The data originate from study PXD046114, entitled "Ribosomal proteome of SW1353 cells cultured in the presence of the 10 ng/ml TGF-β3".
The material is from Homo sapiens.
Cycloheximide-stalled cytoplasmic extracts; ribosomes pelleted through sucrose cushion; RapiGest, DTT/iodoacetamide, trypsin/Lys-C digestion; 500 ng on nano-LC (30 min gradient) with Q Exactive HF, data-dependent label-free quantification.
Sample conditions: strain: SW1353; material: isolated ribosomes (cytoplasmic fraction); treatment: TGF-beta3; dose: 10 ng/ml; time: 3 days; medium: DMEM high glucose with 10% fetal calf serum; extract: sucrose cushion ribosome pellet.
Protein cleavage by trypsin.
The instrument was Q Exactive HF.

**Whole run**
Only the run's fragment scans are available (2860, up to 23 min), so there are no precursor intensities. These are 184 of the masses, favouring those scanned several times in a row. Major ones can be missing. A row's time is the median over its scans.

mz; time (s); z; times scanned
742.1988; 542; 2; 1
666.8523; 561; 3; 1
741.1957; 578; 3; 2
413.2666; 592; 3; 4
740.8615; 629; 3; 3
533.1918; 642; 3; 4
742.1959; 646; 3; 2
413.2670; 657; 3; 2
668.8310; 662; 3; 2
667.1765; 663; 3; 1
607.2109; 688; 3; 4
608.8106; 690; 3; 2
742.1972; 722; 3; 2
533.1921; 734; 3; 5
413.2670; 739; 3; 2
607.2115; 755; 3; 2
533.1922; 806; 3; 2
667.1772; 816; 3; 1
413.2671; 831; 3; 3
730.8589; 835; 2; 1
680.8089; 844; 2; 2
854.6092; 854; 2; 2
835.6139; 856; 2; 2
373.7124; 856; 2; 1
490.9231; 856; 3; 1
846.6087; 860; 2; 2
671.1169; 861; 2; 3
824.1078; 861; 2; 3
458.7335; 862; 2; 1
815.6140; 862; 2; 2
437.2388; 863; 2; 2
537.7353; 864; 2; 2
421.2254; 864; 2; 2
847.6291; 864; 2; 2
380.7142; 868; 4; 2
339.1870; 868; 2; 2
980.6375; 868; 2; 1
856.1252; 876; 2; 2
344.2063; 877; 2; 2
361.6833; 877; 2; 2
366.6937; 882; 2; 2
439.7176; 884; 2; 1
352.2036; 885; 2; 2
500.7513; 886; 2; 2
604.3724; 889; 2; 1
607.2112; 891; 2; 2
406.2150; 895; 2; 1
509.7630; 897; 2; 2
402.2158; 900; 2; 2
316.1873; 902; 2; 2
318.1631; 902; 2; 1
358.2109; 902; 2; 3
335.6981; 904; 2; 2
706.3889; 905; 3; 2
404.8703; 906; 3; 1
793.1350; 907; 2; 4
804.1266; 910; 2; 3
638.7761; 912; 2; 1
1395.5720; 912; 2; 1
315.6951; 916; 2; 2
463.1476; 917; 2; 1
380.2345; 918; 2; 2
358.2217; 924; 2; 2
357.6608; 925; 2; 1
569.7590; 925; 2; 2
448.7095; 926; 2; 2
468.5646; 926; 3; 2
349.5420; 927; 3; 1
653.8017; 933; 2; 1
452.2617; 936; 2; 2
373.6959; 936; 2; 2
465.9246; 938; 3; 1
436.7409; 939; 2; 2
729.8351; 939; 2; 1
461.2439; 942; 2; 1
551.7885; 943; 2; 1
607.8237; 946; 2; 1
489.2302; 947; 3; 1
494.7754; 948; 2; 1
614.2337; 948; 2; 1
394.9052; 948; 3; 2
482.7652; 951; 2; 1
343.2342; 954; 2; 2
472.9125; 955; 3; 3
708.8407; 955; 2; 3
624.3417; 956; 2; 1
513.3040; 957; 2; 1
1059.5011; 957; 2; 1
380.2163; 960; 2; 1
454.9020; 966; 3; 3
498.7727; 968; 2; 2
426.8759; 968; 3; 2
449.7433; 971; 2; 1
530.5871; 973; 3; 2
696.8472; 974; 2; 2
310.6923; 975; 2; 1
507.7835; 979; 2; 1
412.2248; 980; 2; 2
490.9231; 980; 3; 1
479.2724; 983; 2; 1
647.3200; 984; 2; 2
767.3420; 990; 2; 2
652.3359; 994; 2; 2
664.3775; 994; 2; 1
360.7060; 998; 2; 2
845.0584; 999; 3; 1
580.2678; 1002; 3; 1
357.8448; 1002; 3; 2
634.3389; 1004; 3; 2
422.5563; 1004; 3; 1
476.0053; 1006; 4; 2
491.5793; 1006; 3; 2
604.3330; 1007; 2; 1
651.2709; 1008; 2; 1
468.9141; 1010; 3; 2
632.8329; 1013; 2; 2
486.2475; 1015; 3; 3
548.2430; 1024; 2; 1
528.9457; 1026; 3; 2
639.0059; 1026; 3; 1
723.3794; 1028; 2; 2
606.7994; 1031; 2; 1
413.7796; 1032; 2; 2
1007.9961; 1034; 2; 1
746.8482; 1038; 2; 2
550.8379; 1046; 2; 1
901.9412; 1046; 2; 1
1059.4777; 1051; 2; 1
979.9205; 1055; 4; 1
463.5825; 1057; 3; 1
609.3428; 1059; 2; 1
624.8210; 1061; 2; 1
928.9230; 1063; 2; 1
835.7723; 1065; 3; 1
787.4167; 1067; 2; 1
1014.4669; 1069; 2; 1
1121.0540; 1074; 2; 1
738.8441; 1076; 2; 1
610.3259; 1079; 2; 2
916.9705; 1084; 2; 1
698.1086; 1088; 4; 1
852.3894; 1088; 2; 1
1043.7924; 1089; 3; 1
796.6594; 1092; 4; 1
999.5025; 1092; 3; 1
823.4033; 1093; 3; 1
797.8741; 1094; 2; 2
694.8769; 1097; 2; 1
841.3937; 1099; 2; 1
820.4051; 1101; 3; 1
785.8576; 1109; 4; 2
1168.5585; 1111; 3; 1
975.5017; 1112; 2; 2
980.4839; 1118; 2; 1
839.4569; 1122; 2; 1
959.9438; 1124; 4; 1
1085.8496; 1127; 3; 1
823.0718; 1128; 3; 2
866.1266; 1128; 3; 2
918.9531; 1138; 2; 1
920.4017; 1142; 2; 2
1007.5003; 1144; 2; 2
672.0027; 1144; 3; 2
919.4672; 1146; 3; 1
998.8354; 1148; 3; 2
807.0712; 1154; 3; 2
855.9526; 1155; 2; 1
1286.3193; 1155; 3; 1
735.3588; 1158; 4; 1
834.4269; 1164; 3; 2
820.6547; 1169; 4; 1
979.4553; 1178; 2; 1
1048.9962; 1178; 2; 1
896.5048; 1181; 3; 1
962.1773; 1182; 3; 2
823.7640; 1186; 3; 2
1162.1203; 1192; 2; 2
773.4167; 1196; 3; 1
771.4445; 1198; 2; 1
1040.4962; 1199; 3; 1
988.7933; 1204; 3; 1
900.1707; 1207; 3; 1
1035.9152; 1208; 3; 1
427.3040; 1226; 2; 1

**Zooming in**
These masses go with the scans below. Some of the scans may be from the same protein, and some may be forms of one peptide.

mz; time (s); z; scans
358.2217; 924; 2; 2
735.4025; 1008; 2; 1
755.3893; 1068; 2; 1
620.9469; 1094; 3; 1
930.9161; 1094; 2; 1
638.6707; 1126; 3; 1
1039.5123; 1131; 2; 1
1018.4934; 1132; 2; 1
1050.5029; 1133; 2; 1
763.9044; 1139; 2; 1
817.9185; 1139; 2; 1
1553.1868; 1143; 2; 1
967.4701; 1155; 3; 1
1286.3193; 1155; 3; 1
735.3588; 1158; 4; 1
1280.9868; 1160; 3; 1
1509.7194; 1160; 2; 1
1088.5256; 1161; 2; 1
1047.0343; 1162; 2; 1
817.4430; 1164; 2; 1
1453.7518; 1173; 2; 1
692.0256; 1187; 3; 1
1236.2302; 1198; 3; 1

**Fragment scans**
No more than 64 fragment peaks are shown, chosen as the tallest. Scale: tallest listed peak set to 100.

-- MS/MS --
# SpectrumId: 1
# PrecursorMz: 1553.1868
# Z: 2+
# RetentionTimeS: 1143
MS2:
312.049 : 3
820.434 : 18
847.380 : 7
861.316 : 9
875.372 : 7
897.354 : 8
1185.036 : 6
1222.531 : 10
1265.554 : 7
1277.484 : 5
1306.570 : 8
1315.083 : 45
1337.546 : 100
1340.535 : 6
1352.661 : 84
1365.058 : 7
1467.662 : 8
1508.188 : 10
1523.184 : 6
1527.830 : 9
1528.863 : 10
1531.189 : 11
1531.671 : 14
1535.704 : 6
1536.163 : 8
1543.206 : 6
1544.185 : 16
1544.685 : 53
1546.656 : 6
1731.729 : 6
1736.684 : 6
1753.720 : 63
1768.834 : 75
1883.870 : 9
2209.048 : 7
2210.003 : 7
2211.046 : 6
Annotated peaks:
| m/z | ion |
|---|---|
| 820.434 | y6 |
| 897.354 | b7 |
| 1337.546 | b11 |
| 1352.661 | y11 |
| 1544.185 | prec-H2O 2+ |
| 1544.685 | prec-NH3 2+ |
| 1753.720 | b15 |
| 1768.834 | y15 |
| 1883.870 | y16 |
Potential peptides:
#1 FTLDC(cam)THPVEDGIMDAANFEQFLQER and a sodium ion in place of a proton (+21.982 Da), position not fixed by the fragments [40%]
#2 other [60%]
Source protein: Large ribosomal subunit protein eL22 (RPL22, P35268), if the peptide is right

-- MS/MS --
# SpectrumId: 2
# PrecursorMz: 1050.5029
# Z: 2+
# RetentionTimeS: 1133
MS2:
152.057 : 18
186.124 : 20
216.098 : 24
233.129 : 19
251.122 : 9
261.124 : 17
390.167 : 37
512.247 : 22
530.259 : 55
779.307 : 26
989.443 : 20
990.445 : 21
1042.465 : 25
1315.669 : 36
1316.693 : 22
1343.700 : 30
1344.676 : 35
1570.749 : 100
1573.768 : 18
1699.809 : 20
Annotated peaks:
| m/z | ion |
|---|---|
| 186.124 | internal GK |
| 216.098 | b2 |
| 233.129 | internal PY-CO |
| 261.124 | internal PY |
| 512.247 | b5-H2O |
| 530.259 | b5 |
| 779.307 | y6 |
| 989.443 | y8 |
| 990.445 | y8 isotope |
| 1344.676 | y11 |
| 1570.749 | y13 |
| 1699.809 | y14 |
Potential peptides:
#1 TNGKEPELLEPIPYEFMA with a sodium ion in place of a proton (+21.982 Da); the site is not settled [40%]
#2 other [60%]
Source protein: Large ribosomal subunit protein eL21 (RPL21, P46778), if the peptide is right

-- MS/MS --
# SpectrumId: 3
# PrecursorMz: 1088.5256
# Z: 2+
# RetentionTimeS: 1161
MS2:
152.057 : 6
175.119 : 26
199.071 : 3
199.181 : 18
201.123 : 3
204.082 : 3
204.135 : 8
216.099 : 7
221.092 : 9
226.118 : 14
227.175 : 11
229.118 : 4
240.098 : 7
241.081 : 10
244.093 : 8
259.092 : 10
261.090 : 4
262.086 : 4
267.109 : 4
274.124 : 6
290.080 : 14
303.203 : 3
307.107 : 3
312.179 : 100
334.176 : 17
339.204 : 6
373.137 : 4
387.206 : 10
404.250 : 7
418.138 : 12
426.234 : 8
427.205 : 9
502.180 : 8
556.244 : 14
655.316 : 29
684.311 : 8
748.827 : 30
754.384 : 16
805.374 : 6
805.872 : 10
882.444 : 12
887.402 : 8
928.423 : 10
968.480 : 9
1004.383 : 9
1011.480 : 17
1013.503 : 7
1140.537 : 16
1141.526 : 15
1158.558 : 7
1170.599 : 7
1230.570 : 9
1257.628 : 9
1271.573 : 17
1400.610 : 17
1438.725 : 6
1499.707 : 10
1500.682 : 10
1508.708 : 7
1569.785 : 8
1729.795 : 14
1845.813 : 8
Annotated peaks:
| m/z | ion |
|---|---|
| 204.135 | y2 |
| 221.092 | b2 |
| 303.203 | y3 |
| 334.176 | b3 |
| 387.206 | internal IIC(cam) |
| 404.250 | y4 |
| 684.311 | b11 2+ |
| 748.827 | b12 2+ |
| 805.374 | b13 2+ |
| 805.872 | b13 2+ isotope |
| 928.423 | b15-H2O 2+ |
| 1004.383 | b8 |
| 1438.725 | y12 |
| 1729.795 | y14 |
Potential peptides:
#1 YGIIC(cam)MEDLIHEIYTVGK and a sodium ion in place of a proton (+21.982 Da), position not fixed by the fragments [90%]
Source protein: Large ribosomal subunit protein uL30 (RPL7, P18124)

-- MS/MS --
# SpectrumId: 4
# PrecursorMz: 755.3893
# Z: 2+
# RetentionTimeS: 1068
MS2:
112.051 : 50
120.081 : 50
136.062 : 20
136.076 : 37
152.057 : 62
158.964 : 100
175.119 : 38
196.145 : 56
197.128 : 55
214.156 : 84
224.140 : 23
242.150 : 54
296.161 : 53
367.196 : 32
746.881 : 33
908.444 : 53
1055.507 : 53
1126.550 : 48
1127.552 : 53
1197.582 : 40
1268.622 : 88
Annotated peaks:
| m/z | ion |
|---|---|
| 120.081 | Imm-F |
| 175.119 | y1 |
| 214.156 | a2 |
| 224.140 | b2-H2O |
| 242.150 | b2 |
| 296.161 | b3-NH3 |
| 367.196 | b4-NH3 |
| 746.881 | prec-NH3 2+ |
| 908.444 | y7 |
| 1055.507 | y8 |
| 1126.550 | y9 |
| 1127.552 | y9 isotope |
| 1197.582 | y10 |
| 1268.622 | y11 |
Potential peptides:
#1 QLAAAFQEEFTVR [99%]
Source protein: RNA-binding protein FXR2 (FXR2, P51116)

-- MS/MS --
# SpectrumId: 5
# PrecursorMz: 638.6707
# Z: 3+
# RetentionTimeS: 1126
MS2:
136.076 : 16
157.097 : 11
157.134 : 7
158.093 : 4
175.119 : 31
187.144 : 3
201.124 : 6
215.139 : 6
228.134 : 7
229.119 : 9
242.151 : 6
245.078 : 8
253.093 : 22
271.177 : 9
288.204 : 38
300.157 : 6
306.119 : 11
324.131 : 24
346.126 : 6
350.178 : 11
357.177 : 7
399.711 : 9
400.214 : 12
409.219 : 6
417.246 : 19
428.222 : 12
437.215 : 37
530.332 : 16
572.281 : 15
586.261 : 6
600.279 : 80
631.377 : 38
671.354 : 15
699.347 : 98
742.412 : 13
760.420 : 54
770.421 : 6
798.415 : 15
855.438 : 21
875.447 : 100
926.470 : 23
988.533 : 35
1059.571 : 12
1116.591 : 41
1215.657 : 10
Annotated peaks:
| m/z | ion |
|---|---|
| 136.076 | Imm-Y |
| 157.097 | internal VG |
| 158.093 | y1-NH3 |
| 175.119 | y1 |
| 187.144 | internal TL-CO |
| 201.124 | internal LD-CO |
| 215.139 | internal TL |
| 228.134 | internal VGA |
| 229.119 | internal LD |
| 242.151 | internal GAL |
| 245.078 | internal DE |
| 253.093 | b2 |
| 271.177 | y2-NH3 |
| 288.204 | y2 |
| 300.157 | internal DAL |
| 306.119 | b3-H2O |
| 324.131 | b3 |
| 346.126 | internal DET |
| 350.178 | b6 2+ |
| 357.177 | internal GALD |
| 399.711 | b7 2+ |
| 409.219 | a4 |
| 417.246 | y3 |
| 428.222 | b8 2+ |
| 437.215 | b4 |
| 530.332 | y4 |
| 572.281 | a5 |
| 600.279 | b5 |
| 631.377 | y5 |
| 671.354 | a6 |
| 699.347 | b6 |
| 742.412 | y6-H2O |
| 760.420 | y6 |
| 770.421 | a7 |
| 798.415 | b7 |
| 855.438 | b8 |
| 875.447 | y7 |
| 926.470 | b9 |
| 988.533 | y8 |
| 1059.571 | y9 |
| 1116.591 | y10 |
| 1215.657 | y11 |
Potential peptides:
#1 HDALYVVGALDETLELR [99%]
Source protein: Disco-interacting protein 2 homolog B (DIP2B, Q9P265)

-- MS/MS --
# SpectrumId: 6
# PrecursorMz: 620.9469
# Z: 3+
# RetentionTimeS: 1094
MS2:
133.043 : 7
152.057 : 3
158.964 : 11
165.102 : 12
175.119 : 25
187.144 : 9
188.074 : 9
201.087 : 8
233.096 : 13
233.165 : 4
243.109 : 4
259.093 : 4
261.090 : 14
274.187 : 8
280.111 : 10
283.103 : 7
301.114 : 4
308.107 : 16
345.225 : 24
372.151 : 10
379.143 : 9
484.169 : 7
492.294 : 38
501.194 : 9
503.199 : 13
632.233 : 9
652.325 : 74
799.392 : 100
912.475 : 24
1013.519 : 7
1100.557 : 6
Annotated peaks:
| m/z | ion |
|---|---|
| 133.043 | Imm-C(cam) |
| 175.119 | y1 |
| 201.087 | internal AE |
| 233.096 | a2 |
| 243.109 | internal GNA |
| 259.093 | internal EE |
| 261.090 | b2 |
| 274.187 | y2 |
| 280.111 | internal FC(cam)-CO |
| 283.103 | internal EGN-H2O |
| 301.114 | internal EGN |
| 308.107 | internal FC(cam) |
| 345.225 | y3 |
| 372.151 | internal EGNA |
| 379.143 | internal C(cam)FA |
| 492.294 | y4 |
| 632.233 | b6 |
| 652.325 | y5 |
| 799.392 | y6 |
| 912.475 | y7 |
| 1013.519 | y8 |
| 1100.557 | y9 |
Potential peptides:
#1 MEGNAEESTLFC(cam)FAVR [99%]
Source protein: Clathrin heavy chain 1 (CLTC, Q00610)

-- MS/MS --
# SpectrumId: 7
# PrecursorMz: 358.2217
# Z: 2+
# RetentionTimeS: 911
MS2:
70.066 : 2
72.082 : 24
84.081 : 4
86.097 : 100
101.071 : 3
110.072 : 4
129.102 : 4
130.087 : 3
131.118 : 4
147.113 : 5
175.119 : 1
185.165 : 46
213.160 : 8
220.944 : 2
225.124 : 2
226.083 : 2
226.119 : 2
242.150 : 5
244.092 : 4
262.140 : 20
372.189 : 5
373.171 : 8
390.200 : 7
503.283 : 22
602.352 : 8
Annotated peaks:
| m/z | ion |
|---|---|
| 72.082 | Imm-V |
| 84.081 | Imm-K-NH3 |
| 86.097 | Imm-L/I |
| 129.102 | y1-H2O |
| 130.087 | y1-NH3 |
| 147.113 | y1 |
| 185.165 | a2 |
| 213.160 | b2 |
| 242.150 | internal ALG |
| 262.140 | y2 |
| 503.283 | y5 |
| 602.352 | y6 |
Potential peptides:
#1 LVALGDK [80%]
#2 LVLAGDK [5%]
#3 LVVDAAK [5%]
Source protein: Putative malate dehydrogenase 1B (MDH1B, Q5I0G3), if the peptide is right

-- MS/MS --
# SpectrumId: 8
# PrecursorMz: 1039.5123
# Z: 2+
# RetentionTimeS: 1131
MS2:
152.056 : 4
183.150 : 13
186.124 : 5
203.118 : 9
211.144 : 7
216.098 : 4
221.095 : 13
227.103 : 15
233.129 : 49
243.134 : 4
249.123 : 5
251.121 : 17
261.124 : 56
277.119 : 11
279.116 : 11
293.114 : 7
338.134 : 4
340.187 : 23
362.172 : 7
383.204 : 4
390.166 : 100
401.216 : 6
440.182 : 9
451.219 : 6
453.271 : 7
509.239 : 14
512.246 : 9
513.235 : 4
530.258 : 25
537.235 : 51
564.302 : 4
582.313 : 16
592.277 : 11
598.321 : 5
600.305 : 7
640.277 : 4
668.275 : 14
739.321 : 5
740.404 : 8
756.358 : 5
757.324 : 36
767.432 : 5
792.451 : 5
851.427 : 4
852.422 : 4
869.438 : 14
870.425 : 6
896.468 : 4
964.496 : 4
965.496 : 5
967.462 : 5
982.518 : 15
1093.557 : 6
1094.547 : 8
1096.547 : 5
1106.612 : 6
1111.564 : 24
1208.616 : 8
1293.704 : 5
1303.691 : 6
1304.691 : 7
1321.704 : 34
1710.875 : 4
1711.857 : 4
Annotated peaks:
| m/z | ion |
|---|---|
| 216.098 | b2 |
| 221.095 | y2 |
| 340.187 | internal PEL |
| 383.204 | b4-H2O |
| 390.166 | internal PYE |
| 401.216 | b4 |
| 440.182 | internal YEF |
| 453.271 | internal PELL |
| 512.246 | b5-H2O |
| 513.235 | b5-NH3 |
| 530.258 | b5 |
| 537.235 | internal PYEF |
| 582.313 | internal PELLE |
| 600.305 | internal PIPYE |
| 668.275 | internal PYEFM |
| 739.321 | b7-NH3 |
| 756.358 | b7 |
| 757.324 | y6 |
| 851.427 | b8-H2O |
| 869.438 | b8 |
| 965.496 | b9-NH3 |
| 967.462 | y8 |
| 982.518 | b9 |
| 1093.557 | b10-H2O |
| 1094.547 | b10-NH3 |
| 1111.564 | b10 |
| 1208.616 | b11 |
| 1293.704 | a12 |
| 1303.691 | b12-H2O |
| 1304.691 | b12-H2O isotope |
| 1321.704 | b12 |
| 1710.875 | b15 |
Potential peptides:
#1 TNGKEPELLEPIPYEFMA [99%]
Source protein: Large ribosomal subunit protein eL21 (RPL21, P46778)

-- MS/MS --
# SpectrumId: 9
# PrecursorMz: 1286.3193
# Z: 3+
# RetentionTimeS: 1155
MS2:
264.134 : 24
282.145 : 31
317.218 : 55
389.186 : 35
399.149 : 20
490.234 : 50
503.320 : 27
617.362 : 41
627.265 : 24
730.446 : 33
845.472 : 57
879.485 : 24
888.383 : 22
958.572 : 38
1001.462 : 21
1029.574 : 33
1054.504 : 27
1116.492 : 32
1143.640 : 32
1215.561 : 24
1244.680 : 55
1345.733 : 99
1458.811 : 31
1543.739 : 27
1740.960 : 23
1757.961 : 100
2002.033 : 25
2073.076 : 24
Annotated peaks:
| m/z | ion |
|---|---|
| 317.218 | y3 |
| 389.186 | b3 |
| 399.149 | internal PDAD |
| 490.234 | b4 |
| 503.320 | y5 |
| 617.362 | y6 |
| 627.265 | internal PDADLD |
| 730.446 | y7 |
| 845.472 | y8 |
| 879.485 | y17 2+ |
| 888.383 | b8 |
| 958.572 | y9 |
| 1001.462 | b9 |
| 1116.492 | b10 |
| 1143.640 | y11 |
| 1215.561 | b11 |
| 1244.680 | y12 |
| 1345.733 | y13 |
| 1458.811 | y14 |
| 1543.739 | b14 |
| 1740.960 | y17-NH3 |
| 1757.961 | y17 |
| 2002.033 | y19 |
| 2073.076 | y20 |
Potential peptides:
#1 M(ox)IQTPDADLDVTNIIQADEPTTLTTNALDLNSVLGK [99%]
Source protein: Aminoacyl tRNA synthase complex-interacting multifunctional protein 2 (AIMP2, Q13155)

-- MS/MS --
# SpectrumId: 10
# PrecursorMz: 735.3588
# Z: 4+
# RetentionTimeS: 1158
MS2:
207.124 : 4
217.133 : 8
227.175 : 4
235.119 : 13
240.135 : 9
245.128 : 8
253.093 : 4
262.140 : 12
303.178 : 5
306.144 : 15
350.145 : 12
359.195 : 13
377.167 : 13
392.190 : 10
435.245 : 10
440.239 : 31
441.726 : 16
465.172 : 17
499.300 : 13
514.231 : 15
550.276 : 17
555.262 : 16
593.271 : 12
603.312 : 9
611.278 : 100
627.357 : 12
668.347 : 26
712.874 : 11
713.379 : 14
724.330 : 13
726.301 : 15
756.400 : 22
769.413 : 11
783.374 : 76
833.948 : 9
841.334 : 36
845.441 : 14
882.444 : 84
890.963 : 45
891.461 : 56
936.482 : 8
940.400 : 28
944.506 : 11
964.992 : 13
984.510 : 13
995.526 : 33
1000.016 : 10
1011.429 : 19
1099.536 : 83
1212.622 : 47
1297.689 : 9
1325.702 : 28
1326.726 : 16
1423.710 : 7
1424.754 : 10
Annotated peaks:
| m/z | ion |
|---|---|
| 207.124 | internal PH-CO |
| 217.133 | internal PF-CO |
| 235.119 | internal PH |
| 240.135 | b2-H2O |
| 245.128 | internal PF |
| 253.093 | internal HD |
| 262.140 | y2 |
| 306.144 | y5 2+ |
| 350.145 | internal DPH |
| 359.195 | b3 |
| 377.167 | y3 |
| 465.172 | internal DDPH |
| 514.231 | y4 |
| 593.271 | y5-H2O |
| 603.312 | b5 |
| 611.278 | y5 |
| 712.874 | b12 2+ |
| 713.379 | b12 2+ isotope |
| 726.301 | y6 |
| 769.413 | b13 2+ |
| 841.334 | y7 |
| 845.441 | b7 |
| 882.444 | b15-NH3 2+ |
| 890.963 | b15 2+ |
| 891.461 | b15 2+ isotope |
| 940.400 | y8 |
| 944.506 | b8 |
| 1000.016 | b17 2+ |
| 1011.429 | y9 |
| 1424.754 | b12 |
Potential peptides:
#1 KETPFLEVITHELQDFAVDDPHDDK [99%]
Source protein: Ribosome quality control complex subunit NEMF (NEMF, O60524)

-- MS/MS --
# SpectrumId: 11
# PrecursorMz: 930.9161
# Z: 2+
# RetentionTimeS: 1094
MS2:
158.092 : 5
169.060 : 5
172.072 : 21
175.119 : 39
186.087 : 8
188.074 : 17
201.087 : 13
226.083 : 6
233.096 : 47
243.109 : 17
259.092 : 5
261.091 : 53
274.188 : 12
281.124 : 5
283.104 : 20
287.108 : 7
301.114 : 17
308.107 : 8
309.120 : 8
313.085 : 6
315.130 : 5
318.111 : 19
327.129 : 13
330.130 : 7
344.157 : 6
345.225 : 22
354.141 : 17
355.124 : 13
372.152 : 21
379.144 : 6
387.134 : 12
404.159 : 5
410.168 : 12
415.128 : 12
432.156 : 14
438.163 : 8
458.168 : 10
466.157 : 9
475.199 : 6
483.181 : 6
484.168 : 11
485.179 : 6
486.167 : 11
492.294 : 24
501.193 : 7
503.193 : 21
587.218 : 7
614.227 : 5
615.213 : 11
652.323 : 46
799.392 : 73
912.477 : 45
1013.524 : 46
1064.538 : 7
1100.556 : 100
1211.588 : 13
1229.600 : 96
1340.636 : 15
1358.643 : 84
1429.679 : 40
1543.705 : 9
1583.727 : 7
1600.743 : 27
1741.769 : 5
Same neutral mass as scan 6, in a different charge state and at about the same time. The peaks in common include scan 6's y2, y3, y4, y5, y6, y7, y8 and y9.
Annotated peaks:
| m/z | ion |
|---|---|
| 158.092 | y1-NH3 |
| 172.072 | internal GN |
| 175.119 | y1 |
| 186.087 | internal NA |
| 201.087 | internal AE |
| 233.096 | a2 |
| 243.109 | internal GNA |
| 259.092 | internal EE |
| 261.091 | b2 |
| 274.188 | y2 |
| 283.104 | internal EGN-H2O |
| 301.114 | internal EGN |
| 308.107 | internal FC(cam) |
| 315.130 | internal NAE |
| 318.111 | b3 |
| 330.130 | internal AEE |
| 345.225 | y3 |
| 372.152 | internal EGNA |
| 379.144 | internal C(cam)FA |
| 404.159 | a4 |
| 415.128 | b4-NH3 |
| 432.156 | b4 |
| 475.199 | a5 |
| 485.179 | b5-H2O |
| 486.167 | b5-NH3 |
| 492.294 | y4 |
| 503.193 | b5 |
| 614.227 | b6-H2O |
| 615.213 | b6-NH3 |
| 652.323 | y5 |
| 799.392 | y6 |
| 912.477 | y7 |
| 1013.524 | y8 |
| 1100.556 | y9 |
| 1211.588 | y10-H2O |
| 1229.600 | y10 |
| 1340.636 | y11-H2O |
| 1358.643 | y11 |
| 1429.679 | y12 |
| 1583.727 | y14-NH3 |
| 1600.743 | y14 |
Potential peptides:
#1 MEGNAEESTLFC(cam)FAVR [99%]
Source protein: Clathrin heavy chain 1 (CLTC, Q00610)

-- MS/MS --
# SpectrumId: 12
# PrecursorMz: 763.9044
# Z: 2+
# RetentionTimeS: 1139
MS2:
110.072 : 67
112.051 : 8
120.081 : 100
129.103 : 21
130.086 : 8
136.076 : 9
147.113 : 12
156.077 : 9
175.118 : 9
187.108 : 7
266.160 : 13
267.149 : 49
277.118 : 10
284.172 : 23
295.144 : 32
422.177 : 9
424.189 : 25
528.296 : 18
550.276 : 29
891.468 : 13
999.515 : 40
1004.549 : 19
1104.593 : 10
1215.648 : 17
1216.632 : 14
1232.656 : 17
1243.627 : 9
Annotated peaks:
| m/z | ion |
|---|---|
| 110.072 | Imm-H |
| 120.081 | Imm-F |
| 129.103 | y1-H2O |
| 130.086 | y1-NH3 |
| 147.113 | y1 |
| 266.160 | y2-H2O |
| 267.149 | a2 |
| 277.118 | internal FE |
| 284.172 | y2 |
| 295.144 | b2 |
| 424.189 | b3 |
| 528.296 | y4 |
| 891.468 | y7 |
| 999.515 | b8 |
| 1004.549 | y8 |
| 1215.648 | y10-NH3 |
| 1232.656 | y10 |
| 1243.627 | b10 |
Potential peptides:
#1 FFEVILIDPFHK with a sodium ion in place of a proton (+21.982 Da) (unlocalised) [90%]
Source protein: Large ribosomal subunit protein eL15 (RPL15, P61313)

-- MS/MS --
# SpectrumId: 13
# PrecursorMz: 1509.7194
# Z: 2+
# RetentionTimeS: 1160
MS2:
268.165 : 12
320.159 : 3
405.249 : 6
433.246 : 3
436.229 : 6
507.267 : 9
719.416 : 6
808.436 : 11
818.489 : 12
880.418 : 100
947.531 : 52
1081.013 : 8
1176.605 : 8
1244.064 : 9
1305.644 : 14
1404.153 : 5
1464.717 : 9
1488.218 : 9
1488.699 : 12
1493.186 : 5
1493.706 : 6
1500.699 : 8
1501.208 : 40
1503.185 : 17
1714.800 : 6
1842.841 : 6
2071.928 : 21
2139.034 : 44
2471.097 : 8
Annotated peaks:
| m/z | ion |
|---|---|
| 268.165 | b3-H2O |
| 320.159 | internal TAF |
| 405.249 | a4 |
| 433.246 | b4 |
| 436.229 | y4 |
| 507.267 | y5 |
| 719.416 | y7 |
| 818.489 | y8 |
| 880.418 | b8 |
| 947.531 | y9 |
| 1176.605 | y11 |
| 1244.064 | y22 2+ |
| 1305.644 | y12 |
| 1500.699 | prec-H2O 2+ |
| 1501.208 | prec-NH3 2+ |
| 1842.841 | b16 |
| 2071.928 | b18 |
| 2139.034 | y19 |
Potential peptides:
#1 ITAFVPNDGC(cam)LNFIEENDEVLVAGFGR + a sodium ion in place of a proton (+21.982 Da) (site open) [40%]
#2 other [60%]
Source protein: Small ribosomal subunit protein uS12 (RPS23, P62266), if the peptide is right

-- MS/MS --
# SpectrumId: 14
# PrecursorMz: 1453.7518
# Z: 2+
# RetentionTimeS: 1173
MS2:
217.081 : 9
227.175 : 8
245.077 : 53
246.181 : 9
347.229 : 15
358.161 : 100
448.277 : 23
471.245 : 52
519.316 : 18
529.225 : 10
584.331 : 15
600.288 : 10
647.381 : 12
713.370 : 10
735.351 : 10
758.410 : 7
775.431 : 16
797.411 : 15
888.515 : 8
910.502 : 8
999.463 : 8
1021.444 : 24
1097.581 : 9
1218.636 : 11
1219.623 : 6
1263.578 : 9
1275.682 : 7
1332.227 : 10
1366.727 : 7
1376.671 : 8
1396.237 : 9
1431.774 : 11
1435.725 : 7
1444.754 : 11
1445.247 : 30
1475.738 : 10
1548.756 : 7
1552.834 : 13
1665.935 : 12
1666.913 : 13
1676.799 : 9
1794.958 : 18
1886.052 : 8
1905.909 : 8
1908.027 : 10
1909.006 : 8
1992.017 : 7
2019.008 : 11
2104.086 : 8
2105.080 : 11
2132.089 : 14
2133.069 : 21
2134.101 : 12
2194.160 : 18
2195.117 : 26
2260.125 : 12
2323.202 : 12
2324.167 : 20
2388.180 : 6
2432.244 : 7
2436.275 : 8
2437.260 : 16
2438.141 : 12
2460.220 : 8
Annotated peaks:
| m/z | ion |
|---|---|
| 217.081 | a2 |
| 227.175 | internal LI |
| 245.077 | b2 |
| 246.181 | y2 |
| 347.229 | y3 |
| 358.161 | b3 |
| 448.277 | y4 |
| 471.245 | b4 |
| 519.316 | y5 |
| 584.331 | b5 |
| 647.381 | y6 |
| 713.370 | b6 |
| 758.410 | y7-NH3 |
| 775.431 | y7 |
| 888.515 | y8 |
| 999.463 | b9 |
| 1097.581 | y21 2+ |
| 1218.636 | y23 2+ |
| 1263.578 | b11 |
| 1376.671 | b12 |
| 1396.237 | y26 2+ |
| 1431.774 | y14 |
| 1444.754 | prec-H2O 2+ |
| 1445.247 | prec-NH3 2+ |
| 1475.738 | b13 |
| 1676.799 | b15 |
| 1794.958 | y17 |
| 1905.909 | b18 |
| 1908.027 | y18 |
| 2019.008 | b19 |
| 2104.086 | a20 |
| 2105.080 | a20 isotope |
| 2132.089 | b20 |
| 2194.160 | y21 |
| 2260.125 | b21 |
| 2323.202 | y22 |
| 2388.180 | b22 |
| 2436.275 | y23 |
| 2437.260 | y23 isotope |
Potential peptides:
#1 DELILEGNDIELVSNSAALIQQATTVK with a sodium ion in place of a proton (+21.982 Da); the site is not settled [90%]
Source protein: Large ribosomal subunit protein uL6 (RPL9, P32969)

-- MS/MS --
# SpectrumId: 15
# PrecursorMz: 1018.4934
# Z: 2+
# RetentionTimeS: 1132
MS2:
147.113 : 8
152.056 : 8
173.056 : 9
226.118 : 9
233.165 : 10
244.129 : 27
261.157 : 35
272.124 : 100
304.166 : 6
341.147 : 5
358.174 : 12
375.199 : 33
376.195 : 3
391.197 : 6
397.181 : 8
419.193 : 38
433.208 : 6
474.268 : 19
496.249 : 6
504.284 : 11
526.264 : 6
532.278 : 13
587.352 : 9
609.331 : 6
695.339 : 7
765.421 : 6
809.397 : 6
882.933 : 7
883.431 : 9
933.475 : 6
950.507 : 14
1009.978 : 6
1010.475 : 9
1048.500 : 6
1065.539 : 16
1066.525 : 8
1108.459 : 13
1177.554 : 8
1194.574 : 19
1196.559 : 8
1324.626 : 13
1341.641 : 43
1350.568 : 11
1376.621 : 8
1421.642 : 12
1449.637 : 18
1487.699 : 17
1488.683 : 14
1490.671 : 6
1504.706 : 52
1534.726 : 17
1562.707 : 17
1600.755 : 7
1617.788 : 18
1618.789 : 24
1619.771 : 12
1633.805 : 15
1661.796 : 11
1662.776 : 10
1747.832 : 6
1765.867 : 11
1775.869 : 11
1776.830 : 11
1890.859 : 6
Annotated peaks:
| m/z | ion |
|---|---|
| 147.113 | y1 |
| 173.056 | b2 |
| 244.129 | a3 |
| 261.157 | y2 |
| 272.124 | b3 |
| 304.166 | internal GVF |
| 358.174 | y3-NH3 |
| 375.199 | y3 |
| 391.197 | a4 |
| 419.193 | b4 |
| 474.268 | y4 |
| 504.284 | a5 |
| 532.278 | b5 |
| 587.352 | y5 |
| 695.339 | b6 |
| 809.397 | y14 2+ |
| 882.933 | y15 2+ |
| 883.431 | y15 2+ isotope |
| 1009.978 | prec-NH3 2+ |
| 1010.475 | prec-NH3 2+ isotope |
| 1048.500 | y10-NH3 |
| 1065.539 | y10 |
| 1108.459 | b9 |
| 1177.554 | y11-NH3 |
| 1194.574 | y11 |
| 1324.626 | y12-NH3 |
| 1341.641 | y12 |
| 1350.568 | b12 |
| 1421.642 | a13 |
| 1449.637 | b13 |
| 1504.706 | y13 |
| 1534.726 | a14 |
| 1562.707 | b14 |
| 1600.755 | y14-NH3 |
| 1617.788 | y14 |
| 1618.789 | y14 isotope |
| 1661.796 | b15 |
| 1747.832 | y15-NH3 |
Potential peptides:
#1 DGVFLYFEDNAGVIVNNK with a sodium ion in place of a proton (+21.982 Da) (unlocalised) [90%]
Source protein: Large ribosomal subunit protein uL14 (RPL23, P62829)

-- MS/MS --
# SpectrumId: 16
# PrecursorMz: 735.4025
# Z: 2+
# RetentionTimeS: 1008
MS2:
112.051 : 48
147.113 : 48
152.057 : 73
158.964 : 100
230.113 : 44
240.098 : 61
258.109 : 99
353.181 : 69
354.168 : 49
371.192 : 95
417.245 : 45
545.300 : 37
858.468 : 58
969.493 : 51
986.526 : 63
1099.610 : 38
Annotated peaks:
| m/z | ion |
|---|---|
| 147.113 | y1 |
| 230.113 | a2 |
| 240.098 | b2-H2O |
| 258.109 | b2 |
| 353.181 | b3-H2O |
| 354.168 | b3-NH3 |
| 371.192 | b3 |
| 417.245 | y4 |
| 545.300 | y5 |
| 858.468 | y8 |
| 969.493 | y9-NH3 |
| 986.526 | y9 |
| 1099.610 | y10 |
Potential peptides:
#1 QELIQAEIQNGVK [99%]
Source protein: Aminoacyl tRNA synthase complex-interacting multifunctional protein 1 (AIMP1, Q12904)

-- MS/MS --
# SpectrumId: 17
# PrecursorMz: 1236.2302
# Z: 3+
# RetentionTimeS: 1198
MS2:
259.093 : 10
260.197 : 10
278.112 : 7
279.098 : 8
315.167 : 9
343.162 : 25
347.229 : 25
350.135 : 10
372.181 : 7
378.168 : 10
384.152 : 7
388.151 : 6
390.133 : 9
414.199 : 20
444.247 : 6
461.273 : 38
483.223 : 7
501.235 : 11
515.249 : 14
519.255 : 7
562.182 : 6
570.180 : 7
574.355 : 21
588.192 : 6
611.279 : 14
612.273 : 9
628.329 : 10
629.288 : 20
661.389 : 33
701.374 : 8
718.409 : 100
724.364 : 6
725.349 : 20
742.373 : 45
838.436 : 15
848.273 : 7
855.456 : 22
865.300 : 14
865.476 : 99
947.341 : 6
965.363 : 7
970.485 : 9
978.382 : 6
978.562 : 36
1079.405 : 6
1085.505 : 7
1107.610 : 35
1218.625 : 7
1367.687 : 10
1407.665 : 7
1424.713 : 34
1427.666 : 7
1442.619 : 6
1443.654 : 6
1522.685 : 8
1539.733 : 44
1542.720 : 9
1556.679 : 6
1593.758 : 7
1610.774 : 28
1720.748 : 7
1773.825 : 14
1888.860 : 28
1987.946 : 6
Annotated peaks:
| m/z | ion |
|---|---|
| 259.093 | internal EE |
| 260.197 | y2 |
| 278.112 | internal NY |
| 279.098 | internal DY |
| 315.167 | a3 |
| 343.162 | b3 |
| 347.229 | y3 |
| 350.135 | internal DYA |
| 378.168 | internal YVD |
| 390.133 | internal MEE |
| 414.199 | b4 |
| 444.247 | y4-NH3 |
| 461.273 | y4 |
| 483.223 | b5-H2O |
| 501.235 | b5 |
| 574.355 | y5 |
| 611.279 | b6-H2O |
| 629.288 | b6 |
| 661.389 | y6 |
| 718.409 | y7 |
| 724.364 | b7-H2O |
| 725.349 | b7-NH3 |
| 742.373 | b7 |
| 838.436 | b8-NH3 |
| 855.456 | b8 |
| 865.476 | y8 |
| 970.485 | b9 |
| 978.562 | y9 |
| 1085.505 | b10 |
| 1107.610 | y10 |
| 1218.625 | y11-H2O |
| 1367.687 | y12 |
| 1424.713 | y13 |
| 1539.733 | y14 |
| 1556.679 | b15 |
| 1593.758 | y15-NH3 |
| 1610.774 | y15 |
| 1773.825 | y16 |
| 1888.860 | y17 |
| 1987.946 | y18 |
Potential peptides:
#1 NIDASQLLDDGNGENYVDYADGMEEIFGSLNSLK [99%]
Source protein: Collagen alpha-1(V) chain (COL5A1, P20908)

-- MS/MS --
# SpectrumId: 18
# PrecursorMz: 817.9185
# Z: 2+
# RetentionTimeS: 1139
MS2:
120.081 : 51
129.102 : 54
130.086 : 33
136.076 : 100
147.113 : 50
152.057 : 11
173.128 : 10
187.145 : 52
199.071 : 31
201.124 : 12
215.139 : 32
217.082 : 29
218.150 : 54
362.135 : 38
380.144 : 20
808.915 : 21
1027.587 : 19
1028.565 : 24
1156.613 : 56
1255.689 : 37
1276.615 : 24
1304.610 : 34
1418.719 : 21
Annotated peaks:
| m/z | ion |
|---|---|
| 120.081 | Imm-F |
| 129.102 | y1-H2O |
| 130.086 | y1-NH3 |
| 136.076 | Imm-Y |
| 147.113 | y1 |
| 199.071 | b2-H2O |
| 201.124 | y2-NH3 |
| 217.082 | b2 |
| 218.150 | y2 |
| 362.135 | b3-H2O |
| 380.144 | b3 |
| 808.915 | prec-H2O 2+ |
| 1027.587 | y9 |
| 1156.613 | y10 |
| 1255.689 | y11 |
| 1276.615 | a11 |
| 1304.610 | b11 |
Potential peptides:
#1 ESYVETELIFALAK plus a sodium ion in place of a proton (+21.982 Da), site not determined [90%]
Source protein: Clathrin heavy chain 1 (CLTC, Q00610)

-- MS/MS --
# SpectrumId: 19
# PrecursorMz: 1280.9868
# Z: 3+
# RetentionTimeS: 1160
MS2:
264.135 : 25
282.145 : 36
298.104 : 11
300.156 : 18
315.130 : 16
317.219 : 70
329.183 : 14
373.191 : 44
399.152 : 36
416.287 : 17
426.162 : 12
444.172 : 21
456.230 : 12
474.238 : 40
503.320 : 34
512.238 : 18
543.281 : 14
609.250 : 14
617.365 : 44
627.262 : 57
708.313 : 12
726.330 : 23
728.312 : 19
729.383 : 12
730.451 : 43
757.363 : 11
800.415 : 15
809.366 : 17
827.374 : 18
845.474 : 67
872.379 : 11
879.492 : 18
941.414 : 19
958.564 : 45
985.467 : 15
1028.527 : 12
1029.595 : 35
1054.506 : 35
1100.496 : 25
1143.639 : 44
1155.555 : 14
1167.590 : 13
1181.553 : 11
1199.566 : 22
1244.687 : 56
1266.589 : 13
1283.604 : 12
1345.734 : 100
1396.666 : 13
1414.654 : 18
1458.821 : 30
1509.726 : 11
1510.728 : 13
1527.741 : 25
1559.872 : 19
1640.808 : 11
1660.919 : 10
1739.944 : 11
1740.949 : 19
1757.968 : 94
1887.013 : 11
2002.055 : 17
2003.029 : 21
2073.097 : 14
Compared with scan 9, this peptide measures about 16.00 Da lighter. Shared peaks include scan 9's y9, y11, y12, y13, y14, y17, y17 2+ and y19. Moved by the same mass: scan 9's b3 to 373.191, b4 to 474.238, b8 to 872.379, b9 to 985.467, b10 to 1100.496.
Annotated peaks:
| m/z | ion |
|---|---|
| 300.156 | internal ADL |
| 315.130 | internal QAD |
| 317.219 | y3 |
| 329.183 | internal TNI |
| 373.191 | b3 |
| 399.152 | internal PDAD |
| 416.287 | y4 |
| 444.172 | internal QADE |
| 456.230 | b4-H2O |
| 474.238 | b4 |
| 503.320 | y5 |
| 512.238 | internal PDADL |
| 617.365 | y6 |
| 627.262 | internal PDADLD |
| 730.451 | y7 |
| 757.363 | b7 |
| 845.474 | y8 |
| 872.379 | b8 |
| 879.492 | y17 2+ |
| 958.564 | y9 |
| 985.467 | b9 |
| 1028.527 | y20-NH3 2+ |
| 1029.595 | y10 |
| 1100.496 | b10 |
| 1143.639 | y11 |
| 1181.553 | b11-H2O |
| 1199.566 | b11 |
| 1244.687 | y12 |
| 1345.734 | y13 |
| 1414.654 | b13 |
| 1458.821 | y14 |
| 1509.726 | b14-H2O |
| 1510.728 | b14-H2O isotope |
| 1527.741 | b14 |
| 1559.872 | y15 |
| 1660.919 | y16 |
| 1739.944 | y17-H2O |
| 1740.949 | y17-NH3 |
| 1757.968 | y17 |
| 1887.013 | y18 |
| 2002.055 | y19 |
Potential peptides:
#1 MIQTPDADLDVTNIIQADEPTTLTTNALDLNSVLGK [99%]
Source protein: Aminoacyl tRNA synthase complex-interacting multifunctional protein 2 (AIMP2, Q13155)

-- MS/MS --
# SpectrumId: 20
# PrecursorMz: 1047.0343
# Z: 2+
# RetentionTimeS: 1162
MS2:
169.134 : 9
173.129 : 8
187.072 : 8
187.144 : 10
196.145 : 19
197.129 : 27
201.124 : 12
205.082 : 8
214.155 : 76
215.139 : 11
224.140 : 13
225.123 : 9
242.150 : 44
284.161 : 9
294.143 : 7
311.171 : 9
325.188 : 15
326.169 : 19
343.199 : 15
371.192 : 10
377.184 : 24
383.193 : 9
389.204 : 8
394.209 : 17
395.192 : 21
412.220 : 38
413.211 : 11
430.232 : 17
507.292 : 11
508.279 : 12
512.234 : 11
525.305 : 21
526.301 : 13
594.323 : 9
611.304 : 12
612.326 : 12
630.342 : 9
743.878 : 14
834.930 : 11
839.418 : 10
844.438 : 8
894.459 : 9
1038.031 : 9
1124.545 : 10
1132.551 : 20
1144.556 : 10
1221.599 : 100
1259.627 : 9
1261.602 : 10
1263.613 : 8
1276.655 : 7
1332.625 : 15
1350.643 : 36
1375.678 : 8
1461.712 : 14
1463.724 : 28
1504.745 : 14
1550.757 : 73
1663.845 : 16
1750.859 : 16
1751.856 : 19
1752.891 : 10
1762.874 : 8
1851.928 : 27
Annotated peaks:
| m/z | ion |
|---|---|
| 173.129 | internal SI-CO |
| 187.072 | y2-H2O |
| 187.144 | internal IT-CO |
| 197.129 | internal IT-H2O |
| 201.124 | internal SI |
| 205.082 | y2 |
| 214.155 | a2 |
| 215.139 | internal IT |
| 224.140 | b2-H2O |
| 225.123 | b2-NH3 |
| 242.150 | b2 |
| 325.188 | b3-H2O |
| 326.169 | b3-NH3 |
| 343.199 | b3 |
| 371.192 | y4-H2O |
| 383.193 | internal EPGV |
| 389.204 | y4 |
| 412.220 | b4-H2O |
| 430.232 | b4 |
| 525.305 | b5-H2O |
| 630.342 | b6 |
| 839.418 | y8 |
| 1038.031 | prec-H2O 2+ |
| 1124.545 | y11 |
| 1221.599 | y12 |
| 1332.625 | y13-H2O |
| 1350.643 | y13 |
| 1463.724 | y14 |
| 1504.745 | b14 |
| 1550.757 | y15 |
| 1663.845 | y16 |
| 1750.859 | y17 |
| 1751.856 | y17 isotope |
| 1851.928 | y18 |
Potential peptides:
#1 QITSISIEPGVEVEVTIADA + a sodium ion in place of a proton (+21.982 Da) (site open) [85%]
#2 other [15%]
Source protein: Small ribosomal subunit protein uS10 (RPS20, P60866)

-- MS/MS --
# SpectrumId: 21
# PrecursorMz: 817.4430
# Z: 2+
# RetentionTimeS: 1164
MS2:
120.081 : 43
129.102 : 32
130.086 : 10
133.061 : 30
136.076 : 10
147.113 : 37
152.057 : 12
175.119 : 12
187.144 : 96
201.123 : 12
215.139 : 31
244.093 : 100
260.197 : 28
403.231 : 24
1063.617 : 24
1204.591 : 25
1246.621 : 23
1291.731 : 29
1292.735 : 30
Annotated peaks:
| m/z | ion |
|---|---|
| 129.102 | y1-H2O |
| 130.086 | y1-NH3 |
| 147.113 | y1 |
| 244.093 | b2 |
| 260.197 | y2 |
| 1063.617 | y9 |
| 1246.621 | b11 |
| 1291.731 | y11 |
| 1292.735 | y11 isotope |
Potential peptides:
#1 DQVDIAVQELLQLK + a sodium ion in place of a proton (+21.982 Da) (site open) [40%]
#2 other [60%]
Source protein: Bifunctional glutamate/proline--tRNA ligase (EPRS1, P07814), if the peptide is right

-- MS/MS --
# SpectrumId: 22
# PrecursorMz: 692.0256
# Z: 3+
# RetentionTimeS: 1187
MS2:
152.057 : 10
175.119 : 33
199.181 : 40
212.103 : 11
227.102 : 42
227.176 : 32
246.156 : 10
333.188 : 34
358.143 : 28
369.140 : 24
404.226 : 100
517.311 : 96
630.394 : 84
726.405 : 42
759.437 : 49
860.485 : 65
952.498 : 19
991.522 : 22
Annotated peaks:
| m/z | ion |
|---|---|
| 175.119 | y1 |
| 199.181 | a2 |
| 227.102 | internal PE |
| 227.176 | b2 |
| 246.156 | y2 |
| 333.188 | y3 |
| 358.143 | internal PEM |
| 404.226 | y4 |
| 517.311 | y5 |
| 630.394 | y6 |
| 726.405 | b6 |
| 759.437 | y7 |
| 860.485 | y8 |
| 952.498 | b8 |
| 991.522 | y9 |
Potential peptides:
#1 LLEEQLPEMMTELLASAR [99%]
Source protein: CBP80/20-dependent translation initiation factor (CTIF, O43310)

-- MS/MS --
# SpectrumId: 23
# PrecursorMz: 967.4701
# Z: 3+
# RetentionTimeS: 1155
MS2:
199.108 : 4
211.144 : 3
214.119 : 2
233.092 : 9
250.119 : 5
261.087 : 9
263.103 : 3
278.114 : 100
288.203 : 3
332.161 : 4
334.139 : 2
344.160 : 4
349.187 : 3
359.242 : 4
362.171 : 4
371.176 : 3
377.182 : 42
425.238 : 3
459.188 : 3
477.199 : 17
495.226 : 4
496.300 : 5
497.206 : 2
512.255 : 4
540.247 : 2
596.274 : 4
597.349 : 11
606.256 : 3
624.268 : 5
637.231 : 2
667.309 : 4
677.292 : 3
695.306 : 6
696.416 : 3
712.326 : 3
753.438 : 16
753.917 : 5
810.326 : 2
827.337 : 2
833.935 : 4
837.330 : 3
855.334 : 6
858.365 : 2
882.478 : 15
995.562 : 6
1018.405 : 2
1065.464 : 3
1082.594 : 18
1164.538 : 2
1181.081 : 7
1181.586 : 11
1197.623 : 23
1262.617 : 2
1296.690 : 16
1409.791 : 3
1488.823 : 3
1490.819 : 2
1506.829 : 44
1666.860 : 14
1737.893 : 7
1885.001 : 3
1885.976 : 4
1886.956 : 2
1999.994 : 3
Annotated peaks:
| m/z | ion |
|---|---|
| 199.108 | internal PT |
| 211.144 | internal PI |
| 214.119 | internal NV |
| 250.119 | a2 |
| 261.087 | b2-NH3 |
| 263.103 | internal DF |
| 278.114 | b2 |
| 288.203 | y2 |
| 334.139 | internal DFA |
| 344.160 | internal YPT-H2O |
| 349.187 | a3 |
| 359.242 | y3 |
| 362.171 | internal YPT |
| 371.176 | internal C(cam)PI |
| 377.182 | b3 |
| 425.238 | internal PIVD |
| 477.199 | internal PTYD |
| 496.300 | y4 |
| 497.206 | internal YDFA |
| 540.247 | b4 |
| 597.349 | y5 |
| 624.268 | internal PTYDF |
| 695.306 | internal PTYDFA |
| 696.416 | y6 |
| 753.438 | y7 |
| 753.917 | y14 2+ |
| 833.935 | y15 2+ |
| 882.478 | y8 |
| 995.562 | y9 |
| 1082.594 | y10 |
| 1181.081 | y21 2+ |
| 1181.586 | y21 2+ isotope |
| 1197.623 | y11 |
| 1262.617 | y22 2+ |
| 1296.690 | y12 |
| 1409.791 | y13 |
| 1488.823 | y14-H2O |
| 1506.829 | y14 |
| 1666.860 | y15 |
| 1737.893 | y16 |
| 1999.994 | y18 |
Potential peptides:
#1 YNVYPTYDFAC(cam)PIVDSIEGVTHALR [99%]
Source protein: Bifunctional glutamate/proline--tRNA ligase (EPRS1, P07814)

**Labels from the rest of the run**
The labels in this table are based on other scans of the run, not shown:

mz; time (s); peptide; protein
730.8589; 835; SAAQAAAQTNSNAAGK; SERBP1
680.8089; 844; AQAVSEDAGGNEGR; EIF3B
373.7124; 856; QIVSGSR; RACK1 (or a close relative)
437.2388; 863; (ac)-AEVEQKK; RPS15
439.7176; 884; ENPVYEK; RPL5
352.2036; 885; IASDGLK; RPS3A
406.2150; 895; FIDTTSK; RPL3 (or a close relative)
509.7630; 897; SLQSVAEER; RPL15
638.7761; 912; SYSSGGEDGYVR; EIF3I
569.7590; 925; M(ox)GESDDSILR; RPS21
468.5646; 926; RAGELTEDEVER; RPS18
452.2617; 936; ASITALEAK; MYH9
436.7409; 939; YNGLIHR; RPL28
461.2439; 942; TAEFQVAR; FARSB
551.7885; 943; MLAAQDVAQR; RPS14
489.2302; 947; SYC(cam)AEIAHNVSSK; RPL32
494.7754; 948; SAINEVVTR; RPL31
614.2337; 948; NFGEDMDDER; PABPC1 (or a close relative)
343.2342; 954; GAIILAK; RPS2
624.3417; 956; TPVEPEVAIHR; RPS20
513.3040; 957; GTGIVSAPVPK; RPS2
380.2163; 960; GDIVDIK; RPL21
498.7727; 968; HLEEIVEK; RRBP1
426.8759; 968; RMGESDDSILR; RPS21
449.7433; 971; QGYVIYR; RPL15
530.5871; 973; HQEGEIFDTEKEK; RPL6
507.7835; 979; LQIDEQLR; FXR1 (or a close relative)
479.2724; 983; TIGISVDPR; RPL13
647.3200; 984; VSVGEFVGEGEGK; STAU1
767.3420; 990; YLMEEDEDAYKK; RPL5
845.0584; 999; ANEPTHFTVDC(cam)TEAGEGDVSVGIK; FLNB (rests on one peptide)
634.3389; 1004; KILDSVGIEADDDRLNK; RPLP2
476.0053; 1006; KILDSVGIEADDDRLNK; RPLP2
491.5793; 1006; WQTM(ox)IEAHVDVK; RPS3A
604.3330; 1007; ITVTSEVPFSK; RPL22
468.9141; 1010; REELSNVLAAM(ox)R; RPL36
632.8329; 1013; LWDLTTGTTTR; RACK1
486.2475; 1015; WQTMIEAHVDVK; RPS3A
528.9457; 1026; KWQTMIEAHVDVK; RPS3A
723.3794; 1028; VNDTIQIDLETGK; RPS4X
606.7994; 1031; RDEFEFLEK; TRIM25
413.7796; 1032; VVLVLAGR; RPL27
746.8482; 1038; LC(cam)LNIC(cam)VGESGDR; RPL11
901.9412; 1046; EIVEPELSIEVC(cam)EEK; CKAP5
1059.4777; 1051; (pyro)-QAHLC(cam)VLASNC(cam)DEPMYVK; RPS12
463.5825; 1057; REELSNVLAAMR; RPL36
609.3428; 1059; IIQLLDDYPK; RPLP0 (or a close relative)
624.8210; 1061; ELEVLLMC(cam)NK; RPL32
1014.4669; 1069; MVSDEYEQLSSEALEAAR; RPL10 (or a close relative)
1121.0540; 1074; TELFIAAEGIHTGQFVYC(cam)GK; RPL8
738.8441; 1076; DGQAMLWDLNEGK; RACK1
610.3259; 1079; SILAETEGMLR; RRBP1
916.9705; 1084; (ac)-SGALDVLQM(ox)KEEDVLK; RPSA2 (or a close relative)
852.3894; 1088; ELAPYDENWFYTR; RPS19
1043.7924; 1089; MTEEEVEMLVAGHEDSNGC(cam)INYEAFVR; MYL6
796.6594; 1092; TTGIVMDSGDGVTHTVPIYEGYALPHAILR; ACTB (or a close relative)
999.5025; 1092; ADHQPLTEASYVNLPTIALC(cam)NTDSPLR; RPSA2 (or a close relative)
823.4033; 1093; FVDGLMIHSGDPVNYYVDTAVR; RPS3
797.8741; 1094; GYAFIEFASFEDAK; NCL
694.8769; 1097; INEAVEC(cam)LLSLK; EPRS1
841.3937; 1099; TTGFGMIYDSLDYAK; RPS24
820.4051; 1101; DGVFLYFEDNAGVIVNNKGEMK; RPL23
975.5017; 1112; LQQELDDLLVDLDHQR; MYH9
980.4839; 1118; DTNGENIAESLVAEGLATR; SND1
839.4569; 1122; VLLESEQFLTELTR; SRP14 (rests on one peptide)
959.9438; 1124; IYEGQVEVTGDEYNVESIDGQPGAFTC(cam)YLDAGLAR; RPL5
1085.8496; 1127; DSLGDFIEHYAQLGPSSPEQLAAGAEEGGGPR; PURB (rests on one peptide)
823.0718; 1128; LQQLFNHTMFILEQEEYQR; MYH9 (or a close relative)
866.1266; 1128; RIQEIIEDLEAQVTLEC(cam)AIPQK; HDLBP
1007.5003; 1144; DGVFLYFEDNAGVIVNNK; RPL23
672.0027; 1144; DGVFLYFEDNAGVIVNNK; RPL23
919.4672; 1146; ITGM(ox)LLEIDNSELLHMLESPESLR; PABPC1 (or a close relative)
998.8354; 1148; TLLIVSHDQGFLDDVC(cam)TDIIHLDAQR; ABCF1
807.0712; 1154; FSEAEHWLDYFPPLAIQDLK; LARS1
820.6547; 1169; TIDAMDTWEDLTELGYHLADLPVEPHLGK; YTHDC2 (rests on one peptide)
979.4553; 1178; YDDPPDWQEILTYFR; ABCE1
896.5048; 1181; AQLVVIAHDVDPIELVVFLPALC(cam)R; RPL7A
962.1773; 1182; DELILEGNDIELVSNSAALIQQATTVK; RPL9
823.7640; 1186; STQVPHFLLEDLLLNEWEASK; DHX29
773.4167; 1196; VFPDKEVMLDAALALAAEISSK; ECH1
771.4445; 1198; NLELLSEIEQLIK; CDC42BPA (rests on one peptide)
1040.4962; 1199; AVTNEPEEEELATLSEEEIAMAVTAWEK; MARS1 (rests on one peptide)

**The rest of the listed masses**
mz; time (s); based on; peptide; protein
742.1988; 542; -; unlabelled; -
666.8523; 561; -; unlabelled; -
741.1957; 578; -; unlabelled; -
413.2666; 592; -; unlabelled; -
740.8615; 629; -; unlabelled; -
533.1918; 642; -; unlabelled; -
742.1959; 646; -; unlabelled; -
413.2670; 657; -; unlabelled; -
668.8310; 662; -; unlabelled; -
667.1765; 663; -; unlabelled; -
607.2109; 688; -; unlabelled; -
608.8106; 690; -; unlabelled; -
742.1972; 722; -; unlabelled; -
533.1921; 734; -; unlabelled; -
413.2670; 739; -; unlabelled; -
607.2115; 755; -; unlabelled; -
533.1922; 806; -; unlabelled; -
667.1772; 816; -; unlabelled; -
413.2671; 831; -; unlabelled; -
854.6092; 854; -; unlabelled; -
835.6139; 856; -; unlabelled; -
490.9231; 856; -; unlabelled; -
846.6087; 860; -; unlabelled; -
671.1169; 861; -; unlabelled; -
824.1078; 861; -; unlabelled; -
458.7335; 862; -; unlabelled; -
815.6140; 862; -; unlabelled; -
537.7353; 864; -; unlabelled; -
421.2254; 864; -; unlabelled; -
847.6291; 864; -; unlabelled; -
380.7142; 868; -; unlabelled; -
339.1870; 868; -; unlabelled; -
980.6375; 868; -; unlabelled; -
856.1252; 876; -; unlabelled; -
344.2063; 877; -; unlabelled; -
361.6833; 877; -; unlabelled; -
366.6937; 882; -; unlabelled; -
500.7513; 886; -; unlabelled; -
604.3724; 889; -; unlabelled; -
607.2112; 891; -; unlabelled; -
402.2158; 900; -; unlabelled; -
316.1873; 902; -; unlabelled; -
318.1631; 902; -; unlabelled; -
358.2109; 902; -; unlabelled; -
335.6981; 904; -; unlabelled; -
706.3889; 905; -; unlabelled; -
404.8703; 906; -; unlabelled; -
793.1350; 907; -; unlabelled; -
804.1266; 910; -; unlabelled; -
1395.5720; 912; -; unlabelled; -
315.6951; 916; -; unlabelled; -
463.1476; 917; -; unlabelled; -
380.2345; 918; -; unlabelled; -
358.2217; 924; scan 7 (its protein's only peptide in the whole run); LVALGDK (uncertain); MDH1B, if the peptide is right (rests on one peptide)
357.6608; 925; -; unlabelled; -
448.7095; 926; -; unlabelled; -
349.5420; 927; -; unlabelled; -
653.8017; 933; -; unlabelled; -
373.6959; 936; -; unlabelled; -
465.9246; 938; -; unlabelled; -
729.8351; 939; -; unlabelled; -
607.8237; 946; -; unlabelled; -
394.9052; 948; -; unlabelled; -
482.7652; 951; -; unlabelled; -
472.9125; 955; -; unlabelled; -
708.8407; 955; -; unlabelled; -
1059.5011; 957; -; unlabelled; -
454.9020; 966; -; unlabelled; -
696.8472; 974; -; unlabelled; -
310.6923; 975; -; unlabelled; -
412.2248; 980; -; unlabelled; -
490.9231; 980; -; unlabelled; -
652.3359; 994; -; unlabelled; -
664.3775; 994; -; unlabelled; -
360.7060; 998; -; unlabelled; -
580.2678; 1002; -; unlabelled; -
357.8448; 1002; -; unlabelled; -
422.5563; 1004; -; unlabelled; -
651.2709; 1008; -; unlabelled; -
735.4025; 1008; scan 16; QELIQAEIQNGVK; AIMP1
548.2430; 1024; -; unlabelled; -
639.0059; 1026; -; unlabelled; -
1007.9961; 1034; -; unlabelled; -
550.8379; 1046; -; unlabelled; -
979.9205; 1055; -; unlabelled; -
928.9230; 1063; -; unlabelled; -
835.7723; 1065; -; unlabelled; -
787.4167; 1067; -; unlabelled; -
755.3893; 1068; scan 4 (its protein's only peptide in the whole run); QLAAAFQEEFTVR; FXR2 (rests on one peptide)
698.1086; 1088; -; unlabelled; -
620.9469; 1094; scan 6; MEGNAEESTLFC(cam)FAVR; CLTC
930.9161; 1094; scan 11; MEGNAEESTLFC(cam)FAVR; CLTC
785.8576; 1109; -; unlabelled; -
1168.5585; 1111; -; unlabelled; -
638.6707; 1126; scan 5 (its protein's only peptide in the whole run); HDALYVVGALDETLELR; DIP2B (rests on one peptide)
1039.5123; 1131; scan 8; TNGKEPELLEPIPYEFMA; RPL21
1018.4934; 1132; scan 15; DGVFLYFEDNAGVIVNNK + a sodium ion in place of a proton (+21.982 Da) (site open); RPL23
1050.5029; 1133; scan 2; TNGKEPELLEPIPYEFMA, carrying a sodium ion in place of a proton (+21.982 Da) at an undetermined site (only a guess); RPL21, if the peptide is right
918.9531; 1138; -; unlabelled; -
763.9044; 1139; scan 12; FFEVILIDPFHK + a sodium ion in place of a proton (+21.982 Da) (site open); RPL15
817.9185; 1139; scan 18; ESYVETELIFALAK with a sodium ion in place of a proton (+21.982 Da) (unlocalised); CLTC
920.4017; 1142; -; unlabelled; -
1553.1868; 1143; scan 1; FTLDC(cam)THPVEDGIMDAANFEQFLQER with a sodium ion in place of a proton (+21.982 Da) (unlocalised) (only a guess); RPL22, if the peptide is right
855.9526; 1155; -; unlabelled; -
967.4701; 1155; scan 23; YNVYPTYDFAC(cam)PIVDSIEGVTHALR; EPRS1
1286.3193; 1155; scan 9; M(ox)IQTPDADLDVTNIIQADEPTTLTTNALDLNSVLGK; AIMP2
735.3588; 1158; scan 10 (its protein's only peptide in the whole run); KETPFLEVITHELQDFAVDDPHDDK; NEMF (rests on one peptide)
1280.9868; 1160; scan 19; MIQTPDADLDVTNIIQADEPTTLTTNALDLNSVLGK; AIMP2
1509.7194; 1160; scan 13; ITAFVPNDGC(cam)LNFIEENDEVLVAGFGR, carrying a sodium ion in place of a proton (+21.982 Da) at an undetermined site (only a guess); RPS23, if the peptide is right
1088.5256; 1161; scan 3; YGIIC(cam)MEDLIHEIYTVGK and a sodium ion in place of a proton (+21.982 Da), position not fixed by the fragments; RPL7
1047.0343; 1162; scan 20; QITSISIEPGVEVEVTIADA and a sodium ion in place of a proton (+21.982 Da), position not fixed by the fragments; RPS20
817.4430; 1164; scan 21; DQVDIAVQELLQLK and a sodium ion in place of a proton (+21.982 Da), position not fixed by the fragments (only a guess); EPRS1, if the peptide is right
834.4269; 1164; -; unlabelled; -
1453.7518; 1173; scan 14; DELILEGNDIELVSNSAALIQQATTVK plus a sodium ion in place of a proton (+21.982 Da), site not determined; RPL9
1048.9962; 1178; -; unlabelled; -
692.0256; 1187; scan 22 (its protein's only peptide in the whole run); LLEEQLPEMMTELLASAR; CTIF (rests on one peptide)
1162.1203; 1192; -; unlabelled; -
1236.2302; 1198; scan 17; NIDASQLLDDGNGENYVDYADGMEEIFGSLNSLK; COL5A1
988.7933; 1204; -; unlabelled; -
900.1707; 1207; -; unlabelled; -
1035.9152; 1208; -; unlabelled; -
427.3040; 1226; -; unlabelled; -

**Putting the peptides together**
- Scans 6, 11 and 18: 2 peptides of Clathrin heavy chain 1 (CLTC, Q00610). These scans cover residues 206-221 and 1166-1179 of its 1675 residues.